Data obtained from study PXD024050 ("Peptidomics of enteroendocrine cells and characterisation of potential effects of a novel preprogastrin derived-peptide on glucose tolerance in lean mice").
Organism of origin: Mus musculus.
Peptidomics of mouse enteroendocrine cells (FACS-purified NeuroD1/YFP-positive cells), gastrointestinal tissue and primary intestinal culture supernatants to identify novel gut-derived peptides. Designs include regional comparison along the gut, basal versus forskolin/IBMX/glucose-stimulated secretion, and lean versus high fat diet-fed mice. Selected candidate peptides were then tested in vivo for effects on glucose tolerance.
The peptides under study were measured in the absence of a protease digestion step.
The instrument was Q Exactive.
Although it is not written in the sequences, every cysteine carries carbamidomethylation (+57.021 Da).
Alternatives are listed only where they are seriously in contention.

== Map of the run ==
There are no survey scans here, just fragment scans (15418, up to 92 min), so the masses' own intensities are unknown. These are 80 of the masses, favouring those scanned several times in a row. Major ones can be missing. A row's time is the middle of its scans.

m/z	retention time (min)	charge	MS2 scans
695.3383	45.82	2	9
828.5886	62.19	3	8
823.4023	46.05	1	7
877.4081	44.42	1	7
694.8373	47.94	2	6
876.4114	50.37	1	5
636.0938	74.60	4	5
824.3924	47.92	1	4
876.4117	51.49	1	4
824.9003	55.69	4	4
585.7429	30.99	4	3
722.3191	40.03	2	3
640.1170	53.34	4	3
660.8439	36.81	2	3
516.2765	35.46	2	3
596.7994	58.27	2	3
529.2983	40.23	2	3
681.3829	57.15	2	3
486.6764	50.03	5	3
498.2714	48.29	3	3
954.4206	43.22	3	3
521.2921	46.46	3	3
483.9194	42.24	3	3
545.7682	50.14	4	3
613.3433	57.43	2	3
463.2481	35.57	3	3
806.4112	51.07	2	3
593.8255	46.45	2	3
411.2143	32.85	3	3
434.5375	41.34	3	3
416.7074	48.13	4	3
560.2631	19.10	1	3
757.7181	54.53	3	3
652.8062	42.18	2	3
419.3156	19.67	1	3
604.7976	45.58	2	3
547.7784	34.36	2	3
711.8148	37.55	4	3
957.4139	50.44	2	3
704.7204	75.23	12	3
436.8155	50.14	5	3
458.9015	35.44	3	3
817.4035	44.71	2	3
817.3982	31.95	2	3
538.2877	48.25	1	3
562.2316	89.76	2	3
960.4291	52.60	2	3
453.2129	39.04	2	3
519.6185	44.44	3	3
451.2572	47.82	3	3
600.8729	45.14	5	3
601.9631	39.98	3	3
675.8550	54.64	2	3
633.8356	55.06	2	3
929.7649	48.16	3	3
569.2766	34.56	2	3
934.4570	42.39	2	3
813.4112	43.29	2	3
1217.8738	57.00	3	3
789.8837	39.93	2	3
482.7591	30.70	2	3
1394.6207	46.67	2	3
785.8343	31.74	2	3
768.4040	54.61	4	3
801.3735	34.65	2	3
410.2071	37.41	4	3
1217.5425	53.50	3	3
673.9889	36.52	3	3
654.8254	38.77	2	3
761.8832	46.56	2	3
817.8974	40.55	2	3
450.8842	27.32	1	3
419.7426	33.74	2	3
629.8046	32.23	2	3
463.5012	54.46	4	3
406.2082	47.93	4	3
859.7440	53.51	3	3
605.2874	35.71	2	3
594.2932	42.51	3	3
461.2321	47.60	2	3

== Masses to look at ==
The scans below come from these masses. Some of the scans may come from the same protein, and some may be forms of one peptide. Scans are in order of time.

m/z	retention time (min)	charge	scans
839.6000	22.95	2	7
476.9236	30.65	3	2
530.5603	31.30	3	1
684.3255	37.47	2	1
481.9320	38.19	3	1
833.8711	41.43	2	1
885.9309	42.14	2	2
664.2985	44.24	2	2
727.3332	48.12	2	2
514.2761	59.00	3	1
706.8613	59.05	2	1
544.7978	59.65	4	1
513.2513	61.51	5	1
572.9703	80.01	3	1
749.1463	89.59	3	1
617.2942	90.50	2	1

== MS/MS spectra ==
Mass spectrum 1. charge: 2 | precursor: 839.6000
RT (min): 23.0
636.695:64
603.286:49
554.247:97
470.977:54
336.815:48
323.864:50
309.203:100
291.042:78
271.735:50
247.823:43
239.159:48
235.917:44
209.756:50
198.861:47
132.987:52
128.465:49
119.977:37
Matched peaks: nothing assigned
Likeliest peptide: none found

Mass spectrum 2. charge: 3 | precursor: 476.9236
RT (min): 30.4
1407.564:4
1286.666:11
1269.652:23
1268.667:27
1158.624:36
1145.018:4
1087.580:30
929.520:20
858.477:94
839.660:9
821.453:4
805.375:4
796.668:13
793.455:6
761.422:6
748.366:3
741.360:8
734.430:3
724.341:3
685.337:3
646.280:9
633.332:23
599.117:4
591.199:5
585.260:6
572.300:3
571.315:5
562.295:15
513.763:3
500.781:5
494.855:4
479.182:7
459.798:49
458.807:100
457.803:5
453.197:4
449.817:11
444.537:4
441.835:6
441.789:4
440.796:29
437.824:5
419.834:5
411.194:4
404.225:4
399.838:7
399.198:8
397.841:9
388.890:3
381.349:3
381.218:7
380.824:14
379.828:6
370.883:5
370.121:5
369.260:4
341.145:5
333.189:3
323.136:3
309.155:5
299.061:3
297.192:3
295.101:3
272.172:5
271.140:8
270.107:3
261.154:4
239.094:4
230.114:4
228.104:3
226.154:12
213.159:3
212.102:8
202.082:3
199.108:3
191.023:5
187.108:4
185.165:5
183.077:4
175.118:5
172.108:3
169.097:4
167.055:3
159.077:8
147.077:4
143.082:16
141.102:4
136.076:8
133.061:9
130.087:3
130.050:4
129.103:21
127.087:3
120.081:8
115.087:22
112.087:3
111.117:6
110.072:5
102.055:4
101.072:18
Matched peaks: y1+ +R (175.118), y3+ +TG (333.189), y4+ +A (404.225), y6+ +GT (562.295), y7+ +A (633.332), y8+ +K (761.422), y8++ (381.218), y9+ +P (858.477), y10+ +A (929.520), y11++ +A (500.781), y12+ +S (1087.580), y13+ +A (1158.624), y14+ +Q (1286.666), b2+ +AA (143.082), b3+ +Q (271.140), y14-H2O+ (1268.667), y14-NH3+ (1269.652), b5-H2O+ (411.194), a2+ (115.087), internal ASA-H2O (212.102), internal ASA (230.114), internal APK (297.192), Q immonium (101.072), R-NH3 immonium (112.087)
Likeliest peptide: AAQASAAPKAGTATGR [99%]
From: ATP synthase F(1) complex catalytic subunit beta, mitochondrial (Atp5f1b, P56480)

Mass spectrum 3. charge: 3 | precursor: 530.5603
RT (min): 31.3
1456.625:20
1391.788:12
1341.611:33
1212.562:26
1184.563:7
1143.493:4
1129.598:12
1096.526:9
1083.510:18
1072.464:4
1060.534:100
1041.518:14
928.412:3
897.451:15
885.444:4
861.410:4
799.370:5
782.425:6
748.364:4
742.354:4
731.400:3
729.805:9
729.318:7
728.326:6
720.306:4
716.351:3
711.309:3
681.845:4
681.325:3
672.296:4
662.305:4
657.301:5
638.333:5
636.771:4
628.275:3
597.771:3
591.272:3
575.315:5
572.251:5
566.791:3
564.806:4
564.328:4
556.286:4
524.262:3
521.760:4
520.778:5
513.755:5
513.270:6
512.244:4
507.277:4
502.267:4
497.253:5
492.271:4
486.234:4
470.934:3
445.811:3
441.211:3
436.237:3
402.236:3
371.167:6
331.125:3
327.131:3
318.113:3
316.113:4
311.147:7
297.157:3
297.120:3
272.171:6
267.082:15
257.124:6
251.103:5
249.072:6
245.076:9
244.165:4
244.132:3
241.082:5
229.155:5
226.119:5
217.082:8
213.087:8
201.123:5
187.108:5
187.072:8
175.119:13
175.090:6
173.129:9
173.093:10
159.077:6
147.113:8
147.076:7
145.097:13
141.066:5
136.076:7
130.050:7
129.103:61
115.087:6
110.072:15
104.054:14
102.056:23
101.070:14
Matched peaks: y2+ +DD (249.072), b6+ (782.425), b7+ +D (897.451), b8++ +E (513.755), b9+ +G (1083.510), b10+ +E (1212.562), b11+ +E (1341.611), b12+ +D (1456.625), b10-H2O++ (597.771), b11-H2O++ (662.305), b12-NH3++ (720.306), a10+ (1184.563), E immonium (102.056)
Likeliest peptide: RKREPDDEGEEDD [99%]
From: Acidic leucine-rich nuclear phosphoprotein 32 family member A (Anp32a, O35381)

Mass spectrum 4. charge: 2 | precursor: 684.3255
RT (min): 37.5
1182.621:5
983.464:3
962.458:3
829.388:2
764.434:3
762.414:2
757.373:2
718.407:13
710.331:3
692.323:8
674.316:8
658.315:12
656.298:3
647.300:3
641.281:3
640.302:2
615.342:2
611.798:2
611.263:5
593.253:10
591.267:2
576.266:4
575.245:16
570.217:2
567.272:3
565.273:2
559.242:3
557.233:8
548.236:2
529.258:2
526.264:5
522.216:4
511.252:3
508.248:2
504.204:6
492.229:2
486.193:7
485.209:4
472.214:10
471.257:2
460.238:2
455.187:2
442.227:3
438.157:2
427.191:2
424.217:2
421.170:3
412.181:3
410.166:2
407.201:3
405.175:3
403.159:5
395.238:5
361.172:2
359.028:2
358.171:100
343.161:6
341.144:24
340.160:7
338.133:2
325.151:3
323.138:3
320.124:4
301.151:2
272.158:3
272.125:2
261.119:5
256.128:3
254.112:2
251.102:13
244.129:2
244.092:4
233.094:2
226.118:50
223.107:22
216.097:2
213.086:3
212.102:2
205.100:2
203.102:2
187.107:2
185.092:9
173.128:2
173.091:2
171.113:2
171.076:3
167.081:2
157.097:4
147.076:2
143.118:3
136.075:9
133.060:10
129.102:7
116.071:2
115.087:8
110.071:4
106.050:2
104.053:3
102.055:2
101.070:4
Matched peaks: y1+ +N (133.060), y2+ +Q (261.119), y3+ +P (358.171), y4+ +N (472.214), y5+ +S (559.242), y6+ +V (658.315), b2+ +SY (251.102), b3+ +S (338.133), b6+ +TTA (611.263), b7+ +V (710.331), y2-NH3+ (244.092), y3-H2O+ (340.160), y3-NH3+ (341.144), y4-NH3+ (455.187), y6-H2O+ (640.302), y6-NH3+ (641.281), b2-H2O+ (233.094), b3-H2O+ (320.124), b4-H2O+ (421.170), b5-H2O+ (522.216), b6-H2O+ (593.253), b7-H2O+ (692.323), a2+ (223.107), internal AV-CO (143.118), internal AV (171.113), internal TA (173.091), internal TT-H2O (185.092), internal VS (187.107), internal TT (203.102), internal NP (212.102), internal PQ (226.118), internal TAV (272.158), internal VSN (301.151), internal STTA (361.172), internal SNPQ (427.191), Q immonium (101.070), Y immonium (136.075)
Likeliest peptide: SYSTTAVVSNPQN [99%]
From: Transthyretin (Ttr, P07309)

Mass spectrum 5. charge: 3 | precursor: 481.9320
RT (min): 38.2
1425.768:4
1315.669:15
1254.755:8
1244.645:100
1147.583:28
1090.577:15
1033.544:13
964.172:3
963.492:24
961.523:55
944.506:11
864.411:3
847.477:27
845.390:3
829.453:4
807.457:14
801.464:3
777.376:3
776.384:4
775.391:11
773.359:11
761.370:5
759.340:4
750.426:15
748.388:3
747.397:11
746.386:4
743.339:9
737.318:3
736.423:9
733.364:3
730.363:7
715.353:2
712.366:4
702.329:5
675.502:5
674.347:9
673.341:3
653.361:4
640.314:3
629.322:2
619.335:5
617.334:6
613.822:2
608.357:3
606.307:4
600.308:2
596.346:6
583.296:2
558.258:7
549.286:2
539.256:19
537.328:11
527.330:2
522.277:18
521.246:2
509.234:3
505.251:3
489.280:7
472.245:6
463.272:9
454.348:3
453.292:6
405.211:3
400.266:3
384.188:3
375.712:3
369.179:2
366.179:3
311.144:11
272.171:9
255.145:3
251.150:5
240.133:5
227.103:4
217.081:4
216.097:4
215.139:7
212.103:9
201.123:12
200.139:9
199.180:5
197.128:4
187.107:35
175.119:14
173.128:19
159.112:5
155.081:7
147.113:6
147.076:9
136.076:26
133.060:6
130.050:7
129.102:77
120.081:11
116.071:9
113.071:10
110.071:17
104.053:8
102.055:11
Matched peaks: y1+ +R (175.119), y2+ +P (272.171), y3+ +K (400.266), y4+ +H (537.328), y5+ +A (608.357), y7+ +GA (736.423), y8+ +A (807.457), y10+ +PE (1033.544), y11+ +G (1090.577), y12+ +G (1147.583), y13+ +P (1244.645), y14+ +A (1315.669), b2+ +KA (200.139), y2-NH3+ (255.145), y13-H2O++ (613.822), internal PGG (212.103), internal PGGPEA (509.234), E immonium (102.055), H immonium (110.071)
Likeliest peptide: KAPGGPEAGAAHKPR [99%]
From: RIKEN cDNA 2200002D01 gene (2200002D01Rik, Q9D809)

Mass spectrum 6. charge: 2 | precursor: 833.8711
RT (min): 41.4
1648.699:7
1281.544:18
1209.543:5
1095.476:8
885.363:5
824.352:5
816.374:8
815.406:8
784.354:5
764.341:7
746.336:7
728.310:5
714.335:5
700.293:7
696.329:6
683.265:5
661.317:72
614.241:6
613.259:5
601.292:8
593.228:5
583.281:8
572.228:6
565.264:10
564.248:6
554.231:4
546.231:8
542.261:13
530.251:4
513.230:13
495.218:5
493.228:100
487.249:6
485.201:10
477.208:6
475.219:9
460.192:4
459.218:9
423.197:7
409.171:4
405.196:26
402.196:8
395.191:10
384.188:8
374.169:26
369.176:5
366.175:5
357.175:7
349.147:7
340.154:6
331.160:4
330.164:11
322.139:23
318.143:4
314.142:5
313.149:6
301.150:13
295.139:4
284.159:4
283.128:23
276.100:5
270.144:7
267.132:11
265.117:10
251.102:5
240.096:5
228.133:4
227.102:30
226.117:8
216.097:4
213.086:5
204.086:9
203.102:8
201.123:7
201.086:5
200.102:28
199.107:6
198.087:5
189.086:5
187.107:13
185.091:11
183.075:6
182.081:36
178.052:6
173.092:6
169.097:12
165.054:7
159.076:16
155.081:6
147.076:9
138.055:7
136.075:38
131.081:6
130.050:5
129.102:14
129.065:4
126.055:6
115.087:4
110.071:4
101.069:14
Matched peaks: y1+ +Y (182.081), y2+ +T (283.128), b2+ +AQ (200.102), b3+ +T (301.150), b4+ +T (402.196), b5+ +Q (530.251), b6+ +A (601.292), y2-H2O+ (265.117), y3-H2O+ (322.139), y4-H2O+ (485.201), y5-H2O+ (572.228), y6-H2O+ (700.293), y8-H2O+ (885.363), b2-NH3+ (183.075), b4-H2O+ (384.188), b5-NH3+ (513.230), b6-H2O+ (583.281), internal QTT-H2O (313.149), internal QTT (331.160), internal YGQ (349.147), internal SYGT (409.171), internal QTTQ (459.218), internal YGQQ (477.208), Q immonium (101.069), Y immonium (136.075)
Likeliest peptide: AQTTQAYGQQSYGTY [99%]
From: RNA-binding protein EWS (Ewsr1, Q61545)

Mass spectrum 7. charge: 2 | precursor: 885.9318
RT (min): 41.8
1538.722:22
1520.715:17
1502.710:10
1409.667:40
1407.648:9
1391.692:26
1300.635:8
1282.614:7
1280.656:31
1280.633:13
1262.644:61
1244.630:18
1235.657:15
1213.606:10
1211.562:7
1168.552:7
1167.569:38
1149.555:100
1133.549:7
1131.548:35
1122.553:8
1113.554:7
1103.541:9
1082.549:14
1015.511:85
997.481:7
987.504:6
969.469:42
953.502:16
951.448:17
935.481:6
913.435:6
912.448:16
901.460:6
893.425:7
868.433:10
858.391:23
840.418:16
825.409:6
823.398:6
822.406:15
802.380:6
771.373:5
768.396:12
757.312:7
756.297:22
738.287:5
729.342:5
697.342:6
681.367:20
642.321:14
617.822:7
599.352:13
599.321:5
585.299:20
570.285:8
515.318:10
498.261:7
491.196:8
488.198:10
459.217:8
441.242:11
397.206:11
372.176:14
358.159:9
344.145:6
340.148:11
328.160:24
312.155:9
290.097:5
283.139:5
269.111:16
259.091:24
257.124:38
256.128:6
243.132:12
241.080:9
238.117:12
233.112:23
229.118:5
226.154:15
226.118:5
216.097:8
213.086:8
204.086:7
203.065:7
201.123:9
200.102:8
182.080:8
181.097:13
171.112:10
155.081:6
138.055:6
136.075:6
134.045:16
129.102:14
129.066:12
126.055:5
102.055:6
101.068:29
Matched peaks: y1+ +D (134.045), y2+ +V (233.112), y4+ +EE (491.196), y7+ +PTI (802.380), b2+ +GA (129.066), b3+ +Q (257.124), b4+ +A (328.160), b8+ (681.367), b9+ +S (768.396), b10+ +G (825.409), b11+ +S (912.448), b12+ +G (969.469), b14+ +PT (1167.569), b15+ +I (1280.656), b17+ +EE (1538.722), y3-H2O+ (344.145), b14-H2O+ (1149.555), b15-H2O+ (1262.644), b16-H2O+ (1391.692), b17-H2O+ (1520.715), internal GAS (216.097), internal GPT-H2O (238.117), internal GPT (256.128), internal EEV-H2O (340.148), internal EEV (358.159), internal IEE (372.176), internal PKGAS (441.242), E immonium (102.055)
Likeliest peptide: GAQAPKGASGSGPTIEEVD [99%]
From: Heat shock 70 kDa protein 1A (Hspa1a, Q61696)

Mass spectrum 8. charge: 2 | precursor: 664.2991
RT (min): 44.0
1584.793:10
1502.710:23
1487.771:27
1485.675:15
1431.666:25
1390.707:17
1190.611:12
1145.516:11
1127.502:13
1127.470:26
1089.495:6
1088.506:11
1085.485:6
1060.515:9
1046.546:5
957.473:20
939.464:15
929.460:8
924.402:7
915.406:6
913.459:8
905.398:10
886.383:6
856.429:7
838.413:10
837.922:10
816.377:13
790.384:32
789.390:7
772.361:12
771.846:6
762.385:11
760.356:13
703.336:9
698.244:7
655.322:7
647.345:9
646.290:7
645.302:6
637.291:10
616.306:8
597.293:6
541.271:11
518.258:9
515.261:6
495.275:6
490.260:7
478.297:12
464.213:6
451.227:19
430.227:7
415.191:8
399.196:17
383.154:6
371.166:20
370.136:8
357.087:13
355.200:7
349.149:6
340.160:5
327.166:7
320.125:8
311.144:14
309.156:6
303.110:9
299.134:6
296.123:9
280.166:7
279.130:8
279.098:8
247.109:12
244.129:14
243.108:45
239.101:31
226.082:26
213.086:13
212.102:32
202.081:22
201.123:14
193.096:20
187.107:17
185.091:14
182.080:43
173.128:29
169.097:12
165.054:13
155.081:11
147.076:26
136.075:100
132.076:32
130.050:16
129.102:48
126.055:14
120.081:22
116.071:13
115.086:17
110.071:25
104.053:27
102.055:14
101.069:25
Matched peaks: y1+ +Y (182.080), y2+ +N (296.123), y3+ +S (383.154), y10+ (1085.485), b2+ +NQ (243.108), b3+ +P (340.160), b6+ +SLG (597.293), b7+ +Y (760.356), y2-NH3+ (279.098), b2-NH3+ (226.082), Y immonium (136.075)
Likeliest peptide: NQPSLGYGQSNY [99%]
From: RNA-binding protein EWS (Ewsr1, Q61545)

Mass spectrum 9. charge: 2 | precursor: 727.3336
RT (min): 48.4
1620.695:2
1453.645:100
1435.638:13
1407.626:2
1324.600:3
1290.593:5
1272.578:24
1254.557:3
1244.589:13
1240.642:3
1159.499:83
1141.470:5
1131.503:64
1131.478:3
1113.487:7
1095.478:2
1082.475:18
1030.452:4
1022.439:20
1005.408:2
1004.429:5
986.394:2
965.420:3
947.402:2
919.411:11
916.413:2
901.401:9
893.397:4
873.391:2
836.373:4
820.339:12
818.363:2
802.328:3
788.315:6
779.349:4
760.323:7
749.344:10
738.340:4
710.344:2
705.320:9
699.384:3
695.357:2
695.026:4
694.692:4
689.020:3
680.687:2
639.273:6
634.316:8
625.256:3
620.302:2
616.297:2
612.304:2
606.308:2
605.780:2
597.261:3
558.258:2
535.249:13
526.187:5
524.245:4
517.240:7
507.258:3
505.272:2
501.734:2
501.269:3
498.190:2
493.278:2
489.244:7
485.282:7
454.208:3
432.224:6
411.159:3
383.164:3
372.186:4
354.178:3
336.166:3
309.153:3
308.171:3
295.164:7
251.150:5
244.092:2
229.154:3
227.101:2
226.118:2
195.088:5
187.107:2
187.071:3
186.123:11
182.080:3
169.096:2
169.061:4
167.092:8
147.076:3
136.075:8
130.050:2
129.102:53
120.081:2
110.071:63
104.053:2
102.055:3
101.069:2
Matched peaks: y1+ +Y (182.080), y2+ +L (295.164), y3+ +H (432.224), y4+ +G (489.244), y6+ +SE (705.320), y7+ +D (820.339), y8+ +V (919.411), y9+ +Y (1082.475), y12+ +GGK (1324.600), b1+ +[+42.0106]-S (130.050), b2+ +G (187.071), b3+ +G (244.092), b4+ +K (372.186), b5+ +Y (535.249), b6+ +V (634.316), b7+ +D (749.344), b8+ +S (836.373), b9+ +E (965.420), b10+ +G (1022.439), b11+ +H (1159.499), b12+ +L (1272.578), y7-H2O+ (802.328), y8-H2O+ (901.401), b2-H2O+ (169.061), b4-H2O+ (354.178), b5-H2O+ (517.240), b8-H2O+ (818.363), b9-H2O+ (947.402), b10-H2O+ (1004.429), b10-NH3+ (1005.408), a1+ (102.055), a5+ (507.258), a11+ (1131.503), a12+ (1244.589), prec+ (1453.645), internal GH-CO (167.092), internal GK (186.123), internal GH (195.088), internal HL (251.150), internal GHL (308.171), internal SEGH (411.159), H immonium (110.071), Y immonium (136.075)
Likeliest peptide: [+42.0106]-SGGKYVDSEGHLY [99%]
From: Caveolin-1 (Cav1, P49817)

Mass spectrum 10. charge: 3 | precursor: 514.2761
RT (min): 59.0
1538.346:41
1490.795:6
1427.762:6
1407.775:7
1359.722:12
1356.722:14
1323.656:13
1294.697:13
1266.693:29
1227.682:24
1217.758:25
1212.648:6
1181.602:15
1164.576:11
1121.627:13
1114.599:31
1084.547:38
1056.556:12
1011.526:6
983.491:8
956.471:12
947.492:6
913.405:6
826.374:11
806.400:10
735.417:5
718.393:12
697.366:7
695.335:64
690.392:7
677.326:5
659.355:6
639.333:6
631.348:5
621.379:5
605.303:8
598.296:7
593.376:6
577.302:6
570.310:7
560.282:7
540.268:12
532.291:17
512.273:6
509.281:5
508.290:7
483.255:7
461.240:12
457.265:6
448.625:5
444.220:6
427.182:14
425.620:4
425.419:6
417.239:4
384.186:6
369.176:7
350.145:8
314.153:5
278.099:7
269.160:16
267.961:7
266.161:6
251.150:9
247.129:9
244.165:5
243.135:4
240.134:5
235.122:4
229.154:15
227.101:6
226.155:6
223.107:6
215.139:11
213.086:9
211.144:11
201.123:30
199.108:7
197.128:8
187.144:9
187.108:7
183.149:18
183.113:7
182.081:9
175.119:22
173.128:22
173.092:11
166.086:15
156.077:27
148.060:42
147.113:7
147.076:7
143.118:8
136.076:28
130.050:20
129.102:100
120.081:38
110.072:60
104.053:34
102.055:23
Matched peaks: y1+ +E (148.060), y2+ +V (247.129), y4+ +PI (457.265), y7+ +PDH (806.400), b2+ +KH (266.161), b4+ +LE (508.290), b5+ +I (621.379), b6+ +N (735.417), b8+ +PD (947.492), b9+ +H (1084.547), b10+ +P (1181.602), b11+ +I (1294.697), y1-H2O+ (130.050), b6-NH3+ (718.393), b10-NH3+ (1164.576), b11-NH3++ (639.333), a5+ (593.376), a9+ (1056.556), a11+ (1266.693), E immonium (102.055), H immonium (110.072)
Likeliest peptide: KHLEINPDHPIVE [99%]
From: Heat shock protein HSP 90-beta (Hsp90ab1, P11499)

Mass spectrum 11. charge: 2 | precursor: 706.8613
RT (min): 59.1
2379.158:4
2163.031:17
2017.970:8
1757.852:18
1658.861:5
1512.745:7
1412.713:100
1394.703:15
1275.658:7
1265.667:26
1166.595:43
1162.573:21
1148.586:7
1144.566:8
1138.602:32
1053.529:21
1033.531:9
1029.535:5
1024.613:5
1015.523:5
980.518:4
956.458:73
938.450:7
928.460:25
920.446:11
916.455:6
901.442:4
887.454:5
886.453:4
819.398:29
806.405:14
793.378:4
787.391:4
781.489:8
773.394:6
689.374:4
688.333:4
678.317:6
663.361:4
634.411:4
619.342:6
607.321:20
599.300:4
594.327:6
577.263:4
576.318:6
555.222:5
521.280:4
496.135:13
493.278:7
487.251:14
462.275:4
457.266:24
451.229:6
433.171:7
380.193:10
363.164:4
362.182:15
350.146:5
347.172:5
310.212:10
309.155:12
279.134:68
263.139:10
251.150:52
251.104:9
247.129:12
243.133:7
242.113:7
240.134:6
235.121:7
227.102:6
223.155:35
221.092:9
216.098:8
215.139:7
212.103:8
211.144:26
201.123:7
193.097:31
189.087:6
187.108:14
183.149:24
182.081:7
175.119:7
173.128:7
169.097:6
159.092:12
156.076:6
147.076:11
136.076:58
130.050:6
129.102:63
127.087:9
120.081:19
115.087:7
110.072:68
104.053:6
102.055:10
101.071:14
Against scan 10, this peptide measures about 128.10 Da lighter. The peaks in common include scan 10's y2+, y4+ and y7+. Moved by the same mass: that scan's b4+ to 380.193 (b3+ here), b5+ to 493.278 (b4+ here), b6+ to 607.321 (b5+ here), b8+ to 819.398 (b7+ here), b9+ to 956.458 (b8+ here).
Matched peaks: y2+ +VE (247.129), y4+ +PI (457.266), y5+ +H (594.327), y7+ +PD (806.405), y8+ +N (920.446), y9+ +I (1033.531), y10+ +E (1162.573), y11+ +L (1275.658), b2+ +HL (251.150), b3+ +E (380.193), b4+ +I (493.278), b5+ +N (607.321), b7+ +PD (819.398), b8+ +H (956.458), b10+ +PI (1166.595), b11+ +V (1265.667), y1-H2O+ (130.050), y5-H2O+ (576.318), y9-H2O+ (1015.523), y10-H2O+ (1144.566), b3-H2O+ (362.182), b8-H2O+ (938.450), b10-H2O+ (1148.586), a2+ (223.155), a8+ (928.460), a10+ (1138.602), prec+ (1412.713), internal PIV (310.212), internal PDH (350.146), E immonium (102.055), H immonium (110.072)
Likeliest peptide: HLEINPDHPIVE [99%]
From: Heat shock protein HSP 90-beta (Hsp90ab1, P11499)

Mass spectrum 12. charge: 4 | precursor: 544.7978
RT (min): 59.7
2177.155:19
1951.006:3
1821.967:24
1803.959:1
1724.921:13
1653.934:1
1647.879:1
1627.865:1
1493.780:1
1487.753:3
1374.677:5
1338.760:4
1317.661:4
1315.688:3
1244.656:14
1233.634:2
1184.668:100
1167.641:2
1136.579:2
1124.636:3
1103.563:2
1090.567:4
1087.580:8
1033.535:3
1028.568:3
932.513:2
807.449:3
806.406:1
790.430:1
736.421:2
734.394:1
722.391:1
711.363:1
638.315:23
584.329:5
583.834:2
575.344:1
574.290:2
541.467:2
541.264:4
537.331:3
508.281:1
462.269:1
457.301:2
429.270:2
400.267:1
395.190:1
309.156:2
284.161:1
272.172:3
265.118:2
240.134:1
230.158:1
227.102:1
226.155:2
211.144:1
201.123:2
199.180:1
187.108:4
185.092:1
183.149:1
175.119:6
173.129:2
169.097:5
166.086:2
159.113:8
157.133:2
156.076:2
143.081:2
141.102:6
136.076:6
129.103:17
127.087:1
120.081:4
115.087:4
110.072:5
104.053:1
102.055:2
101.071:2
Relative to scan 5, the neutral mass is about 732.39 Da heavier. Recurring here: scan 5's y1+, y2+, y3+, y4+, y7+, y11+, y13+ and y14+. Shifted by that mass: that scan's b2+ to 932.513 (b8+ here).
Matched peaks: y1+ +R (175.119), y2+ +P (272.172), y3+ +K (400.267), y4+ +H (537.331), y7+ +GAA (736.421), y11+ (1090.567), y13+ +PG (1244.656), y14+ +A (1315.688), y15++ +K (722.391), y17+ +PL (1653.934), y19+ +HC (1951.006), b2+ +PK (226.155), b8+ (932.513), y8-NH3+ (790.430), y10-H2O++ (508.281), E immonium (102.055), H immonium (110.072)
Likeliest peptide: PKHCPLKAPGGPEAGAAHKPR [90%]
From: RIKEN cDNA 2200002D01 gene (2200002D01Rik, Q9D809)

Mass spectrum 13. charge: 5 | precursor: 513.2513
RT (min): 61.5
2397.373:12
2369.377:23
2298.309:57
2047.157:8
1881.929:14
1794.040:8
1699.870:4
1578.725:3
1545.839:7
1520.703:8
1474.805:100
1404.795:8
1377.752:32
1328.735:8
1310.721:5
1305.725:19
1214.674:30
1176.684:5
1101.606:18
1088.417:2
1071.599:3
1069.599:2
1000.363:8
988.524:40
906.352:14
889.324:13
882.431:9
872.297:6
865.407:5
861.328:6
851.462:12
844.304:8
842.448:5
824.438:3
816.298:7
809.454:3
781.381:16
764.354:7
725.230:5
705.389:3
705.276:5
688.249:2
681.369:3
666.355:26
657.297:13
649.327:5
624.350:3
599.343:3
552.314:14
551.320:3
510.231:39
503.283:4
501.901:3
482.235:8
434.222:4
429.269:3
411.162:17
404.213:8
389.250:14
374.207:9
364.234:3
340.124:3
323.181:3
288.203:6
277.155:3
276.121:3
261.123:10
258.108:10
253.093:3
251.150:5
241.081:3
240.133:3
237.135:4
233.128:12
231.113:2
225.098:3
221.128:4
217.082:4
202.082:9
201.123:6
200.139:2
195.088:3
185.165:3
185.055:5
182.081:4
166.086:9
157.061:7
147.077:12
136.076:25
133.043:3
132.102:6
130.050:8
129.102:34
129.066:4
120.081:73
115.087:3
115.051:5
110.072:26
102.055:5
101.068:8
Matched peaks: y1+ +Q (147.077), y2+ +E (276.121), y3+ +K (404.213), y4+ +V (503.283), y7+ +GKY (851.462), y8+ +H (988.524), y9+ +L (1101.606), y11+ +YL (1377.752), y12+ +P (1474.805), y13+ +A (1545.839), b2+ +SN (202.082), b7+ (889.324), b9+ +QA (1088.417), y1-H2O+ (129.066), y1-NH3+ (130.050), y2-H2O+ (258.108), b2-NH3+ (185.055), b6-NH3+ (725.230), b7-NH3+ (872.297), b8-NH3+ (1000.363), a7+ (861.328), internal HG (195.088), internal HD-CO (225.098), internal PY-CO (233.128), internal LH (251.150), internal HD (253.093), internal PY (261.123), internal YL (277.155), internal HGK (323.181), internal LLH (364.234), internal PYL (374.207), internal PYLLH (624.350), internal PYLLHG (681.369), E immonium (102.055), H immonium (110.072), F immonium (120.081), C(cam) immonium (133.043), Y immonium (136.076)
Likeliest peptide: SNCQHDFQAPYLLHGKYVKEQ [99%]
From: MICOS complex subunit Mic10 (Micos10, Q7TNS2)

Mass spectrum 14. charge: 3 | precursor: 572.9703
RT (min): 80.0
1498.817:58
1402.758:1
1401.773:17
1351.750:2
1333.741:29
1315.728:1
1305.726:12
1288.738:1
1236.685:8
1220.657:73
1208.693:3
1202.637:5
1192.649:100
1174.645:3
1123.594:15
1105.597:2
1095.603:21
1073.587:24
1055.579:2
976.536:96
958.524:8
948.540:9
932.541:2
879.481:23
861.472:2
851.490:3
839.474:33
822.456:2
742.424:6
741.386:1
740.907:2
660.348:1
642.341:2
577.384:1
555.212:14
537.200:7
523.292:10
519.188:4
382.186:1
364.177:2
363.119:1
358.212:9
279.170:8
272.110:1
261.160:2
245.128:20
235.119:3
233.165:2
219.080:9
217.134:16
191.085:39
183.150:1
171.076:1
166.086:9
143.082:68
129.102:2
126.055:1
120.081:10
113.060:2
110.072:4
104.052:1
Matched peaks: y1+ +F (166.086), y2+ +L (279.170), y4+ +PF (523.292), y5+ +H (660.348), y11+ (1401.773), y12+ +P (1498.817), b2+ +SM (219.080), y2-H2O+ (261.160), y12-H2O++ (740.907), a2+ (191.085), internal PFL (358.212), internal HPF (382.186), internal PPILR (577.384), internal PILRFD (742.424), M immonium (104.052), H immonium (110.072), F immonium (120.081)
Likeliest peptide: SMPPILRFDHPFLF [90%]
From: Alpha-1-antitrypsin 1-2 (Serpina1b, P22599) (or a close relative)

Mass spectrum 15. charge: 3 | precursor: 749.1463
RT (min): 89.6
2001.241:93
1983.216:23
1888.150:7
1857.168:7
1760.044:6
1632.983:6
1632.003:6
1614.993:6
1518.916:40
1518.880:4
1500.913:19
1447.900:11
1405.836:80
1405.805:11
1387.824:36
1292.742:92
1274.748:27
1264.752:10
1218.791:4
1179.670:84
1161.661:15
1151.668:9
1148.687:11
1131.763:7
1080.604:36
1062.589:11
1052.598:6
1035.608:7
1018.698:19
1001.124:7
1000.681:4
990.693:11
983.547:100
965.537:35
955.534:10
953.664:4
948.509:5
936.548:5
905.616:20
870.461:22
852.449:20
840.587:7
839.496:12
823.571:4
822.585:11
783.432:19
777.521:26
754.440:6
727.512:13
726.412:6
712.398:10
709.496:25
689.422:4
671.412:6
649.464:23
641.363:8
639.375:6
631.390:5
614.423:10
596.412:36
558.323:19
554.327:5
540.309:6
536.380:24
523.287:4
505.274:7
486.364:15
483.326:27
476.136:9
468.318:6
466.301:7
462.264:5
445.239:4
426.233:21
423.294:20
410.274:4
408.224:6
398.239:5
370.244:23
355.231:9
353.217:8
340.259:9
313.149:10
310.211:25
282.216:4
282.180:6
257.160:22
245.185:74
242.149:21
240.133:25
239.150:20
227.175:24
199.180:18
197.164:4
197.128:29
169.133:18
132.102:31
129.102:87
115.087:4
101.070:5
Matched peaks: y1+ +L (132.102), y2+ +L (245.185), y4+ +KI (486.364), y5+ +Q (614.423), y6+ +L (727.512), y7+ +L (840.587), y8+ +L (953.664), b4+ (313.149), b5+ +L (426.233), b6+ +K (554.327), b7+ +S (641.363), b8+ +A (712.398), b9+ +A (783.432), b10+ +S (870.461), b11+ +L (983.547), b12+ +P (1080.604), b13+ +V (1179.670), b14+ +I (1292.742), b15+ +L (1405.836), b16+ +L (1518.916), b17+ +L (1632.003), b18+ +Q (1760.044), b19+ +K (1888.150), b20+ +I (2001.241), b20++ (1001.124), y2-H2O+ (227.175), y3-H2O+ (340.259), y7-NH3+ (823.571), b5-H2O+ (408.224), b10-H2O+ (852.449), b11-H2O+ (965.537), b12-H2O+ (1062.589), b13-H2O+ (1161.661), b14-H2O+ (1274.748), b15-H2O+ (1387.824), b16-H2O+ (1500.913), b17-NH3+ (1614.993), b20-H2O+ (1983.216), a5+ (398.239), a13+ (1151.668), a14+ (1264.752), internal PV-CO (169.133), internal PV (197.128), internal LQ (242.149), internal QK (257.160), internal PAL (282.180), internal LPV (310.211), internal LLQ (355.231), internal LQK (370.244), internal PALK (410.274), internal LPVI (423.294), internal LLLQ (468.318), internal LLQK (483.326), internal PVILL (536.380), internal PVILLL (649.464), Q immonium (101.070)
Likeliest peptide: GSPALKSAASLPVILLLQKILL [99%]
From: EP1 (Lypd8l, Q6YI28)

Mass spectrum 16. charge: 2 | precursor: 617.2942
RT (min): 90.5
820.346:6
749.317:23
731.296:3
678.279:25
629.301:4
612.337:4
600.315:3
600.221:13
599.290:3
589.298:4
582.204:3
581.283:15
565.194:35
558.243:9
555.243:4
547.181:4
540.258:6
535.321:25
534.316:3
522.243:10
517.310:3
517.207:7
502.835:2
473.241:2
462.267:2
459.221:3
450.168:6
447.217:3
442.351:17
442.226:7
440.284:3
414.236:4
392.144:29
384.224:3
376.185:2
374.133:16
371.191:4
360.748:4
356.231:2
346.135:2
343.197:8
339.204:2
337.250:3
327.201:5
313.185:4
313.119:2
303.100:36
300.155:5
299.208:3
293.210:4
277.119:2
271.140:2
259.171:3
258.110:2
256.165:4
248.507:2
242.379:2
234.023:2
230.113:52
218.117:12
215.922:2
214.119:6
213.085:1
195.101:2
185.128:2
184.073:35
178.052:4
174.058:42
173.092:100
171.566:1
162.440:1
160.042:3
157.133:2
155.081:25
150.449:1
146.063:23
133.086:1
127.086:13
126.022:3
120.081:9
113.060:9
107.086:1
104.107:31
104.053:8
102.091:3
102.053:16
Matched peaks: y2+ +PG (173.092), y3+ +G (230.113), y4+ +L (343.197), y5+ +A (414.236), b1+ +[+42.0106]-M (174.058), b2+ +E (303.100), b3+ +F (450.168), b4+ +D (565.194), b5+ +L (678.279), b6+ +A (749.317), b7+ +A (820.346), y2-H2O+ (155.081), b4-H2O+ (547.181), a1+ (146.063), internal LA-CO (157.133), internal LA (185.128), internal AAA (214.119), internal LAA (256.165), internal EF (277.119), internal DLA (300.155), internal AALG (313.185), internal LAAA (327.201), internal ALGP (339.204), internal DLAA (371.191), internal EFD-H2O (374.133), internal FDL (376.185), internal EFD (392.144), M immonium (104.053), F immonium (120.081)
Likeliest peptide: [+42.0106]-MEFDLAAALGPG [99%]
From: RIKEN cDNA 2200002D01 gene (2200002D01Rik, Q9D809)

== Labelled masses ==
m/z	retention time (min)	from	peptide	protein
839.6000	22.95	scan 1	no label	-
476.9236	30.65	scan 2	AAQASAAPKAGTATGR	Atp5f1b
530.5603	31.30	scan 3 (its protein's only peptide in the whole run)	RKREPDDEGEEDD	Anp32a (rests on one peptide)
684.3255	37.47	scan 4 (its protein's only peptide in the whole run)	SYSTTAVVSNPQN	Ttr (rests on one peptide)
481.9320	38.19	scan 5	KAPGGPEAGAAHKPR	RIKEN cDNA 2200002D01 gene (Q9D809)
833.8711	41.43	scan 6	AQTTQAYGQQSYGTY	Ewsr1
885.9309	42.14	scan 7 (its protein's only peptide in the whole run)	GAQAPKGASGSGPTIEEVD	Hspa1a (rests on one peptide)
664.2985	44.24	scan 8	NQPSLGYGQSNY	Ewsr1
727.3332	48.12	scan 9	[+42.0106]-SGGKYVDSEGHLY	Cav1
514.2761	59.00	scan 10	KHLEINPDHPIVE	Hsp90ab1
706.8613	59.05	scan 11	HLEINPDHPIVE	Hsp90ab1
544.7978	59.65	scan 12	PKHCPLKAPGGPEAGAAHKPR	RIKEN cDNA 2200002D01 gene (Q9D809)
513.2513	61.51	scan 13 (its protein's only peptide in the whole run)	SNCQHDFQAPYLLHGKYVKEQ	Micos10 (rests on one peptide)
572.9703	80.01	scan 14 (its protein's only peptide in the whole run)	SMPPILRFDHPFLF	Serpina1b (or a close relative) (rests on one peptide)
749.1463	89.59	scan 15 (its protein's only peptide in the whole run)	GSPALKSAASLPVILLLQKILL	Lypd8l (rests on one peptide)
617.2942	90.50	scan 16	[+42.0106]-MEFDLAAALGPG	RIKEN cDNA 2200002D01 gene (Q9D809)

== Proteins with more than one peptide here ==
- Scans 5, 12 and 16: 3 peptides of RIKEN cDNA 2200002D01 gene (2200002D01Rik, Q9D809). These scans cover residues 1-12 and 25-45 of its 114 residues.
- Scans 6 and 8: 2 peptides of RNA-binding protein EWS (Ewsr1, Q61545). These scans cover residues 30-44 and 159-170 of its 655 residues.
- Scans 10 and 11: 2 peptides of Heat shock protein HSP 90-beta (Hsp90ab1, P11499). These scans cover residues 624-636 of its 724 residues.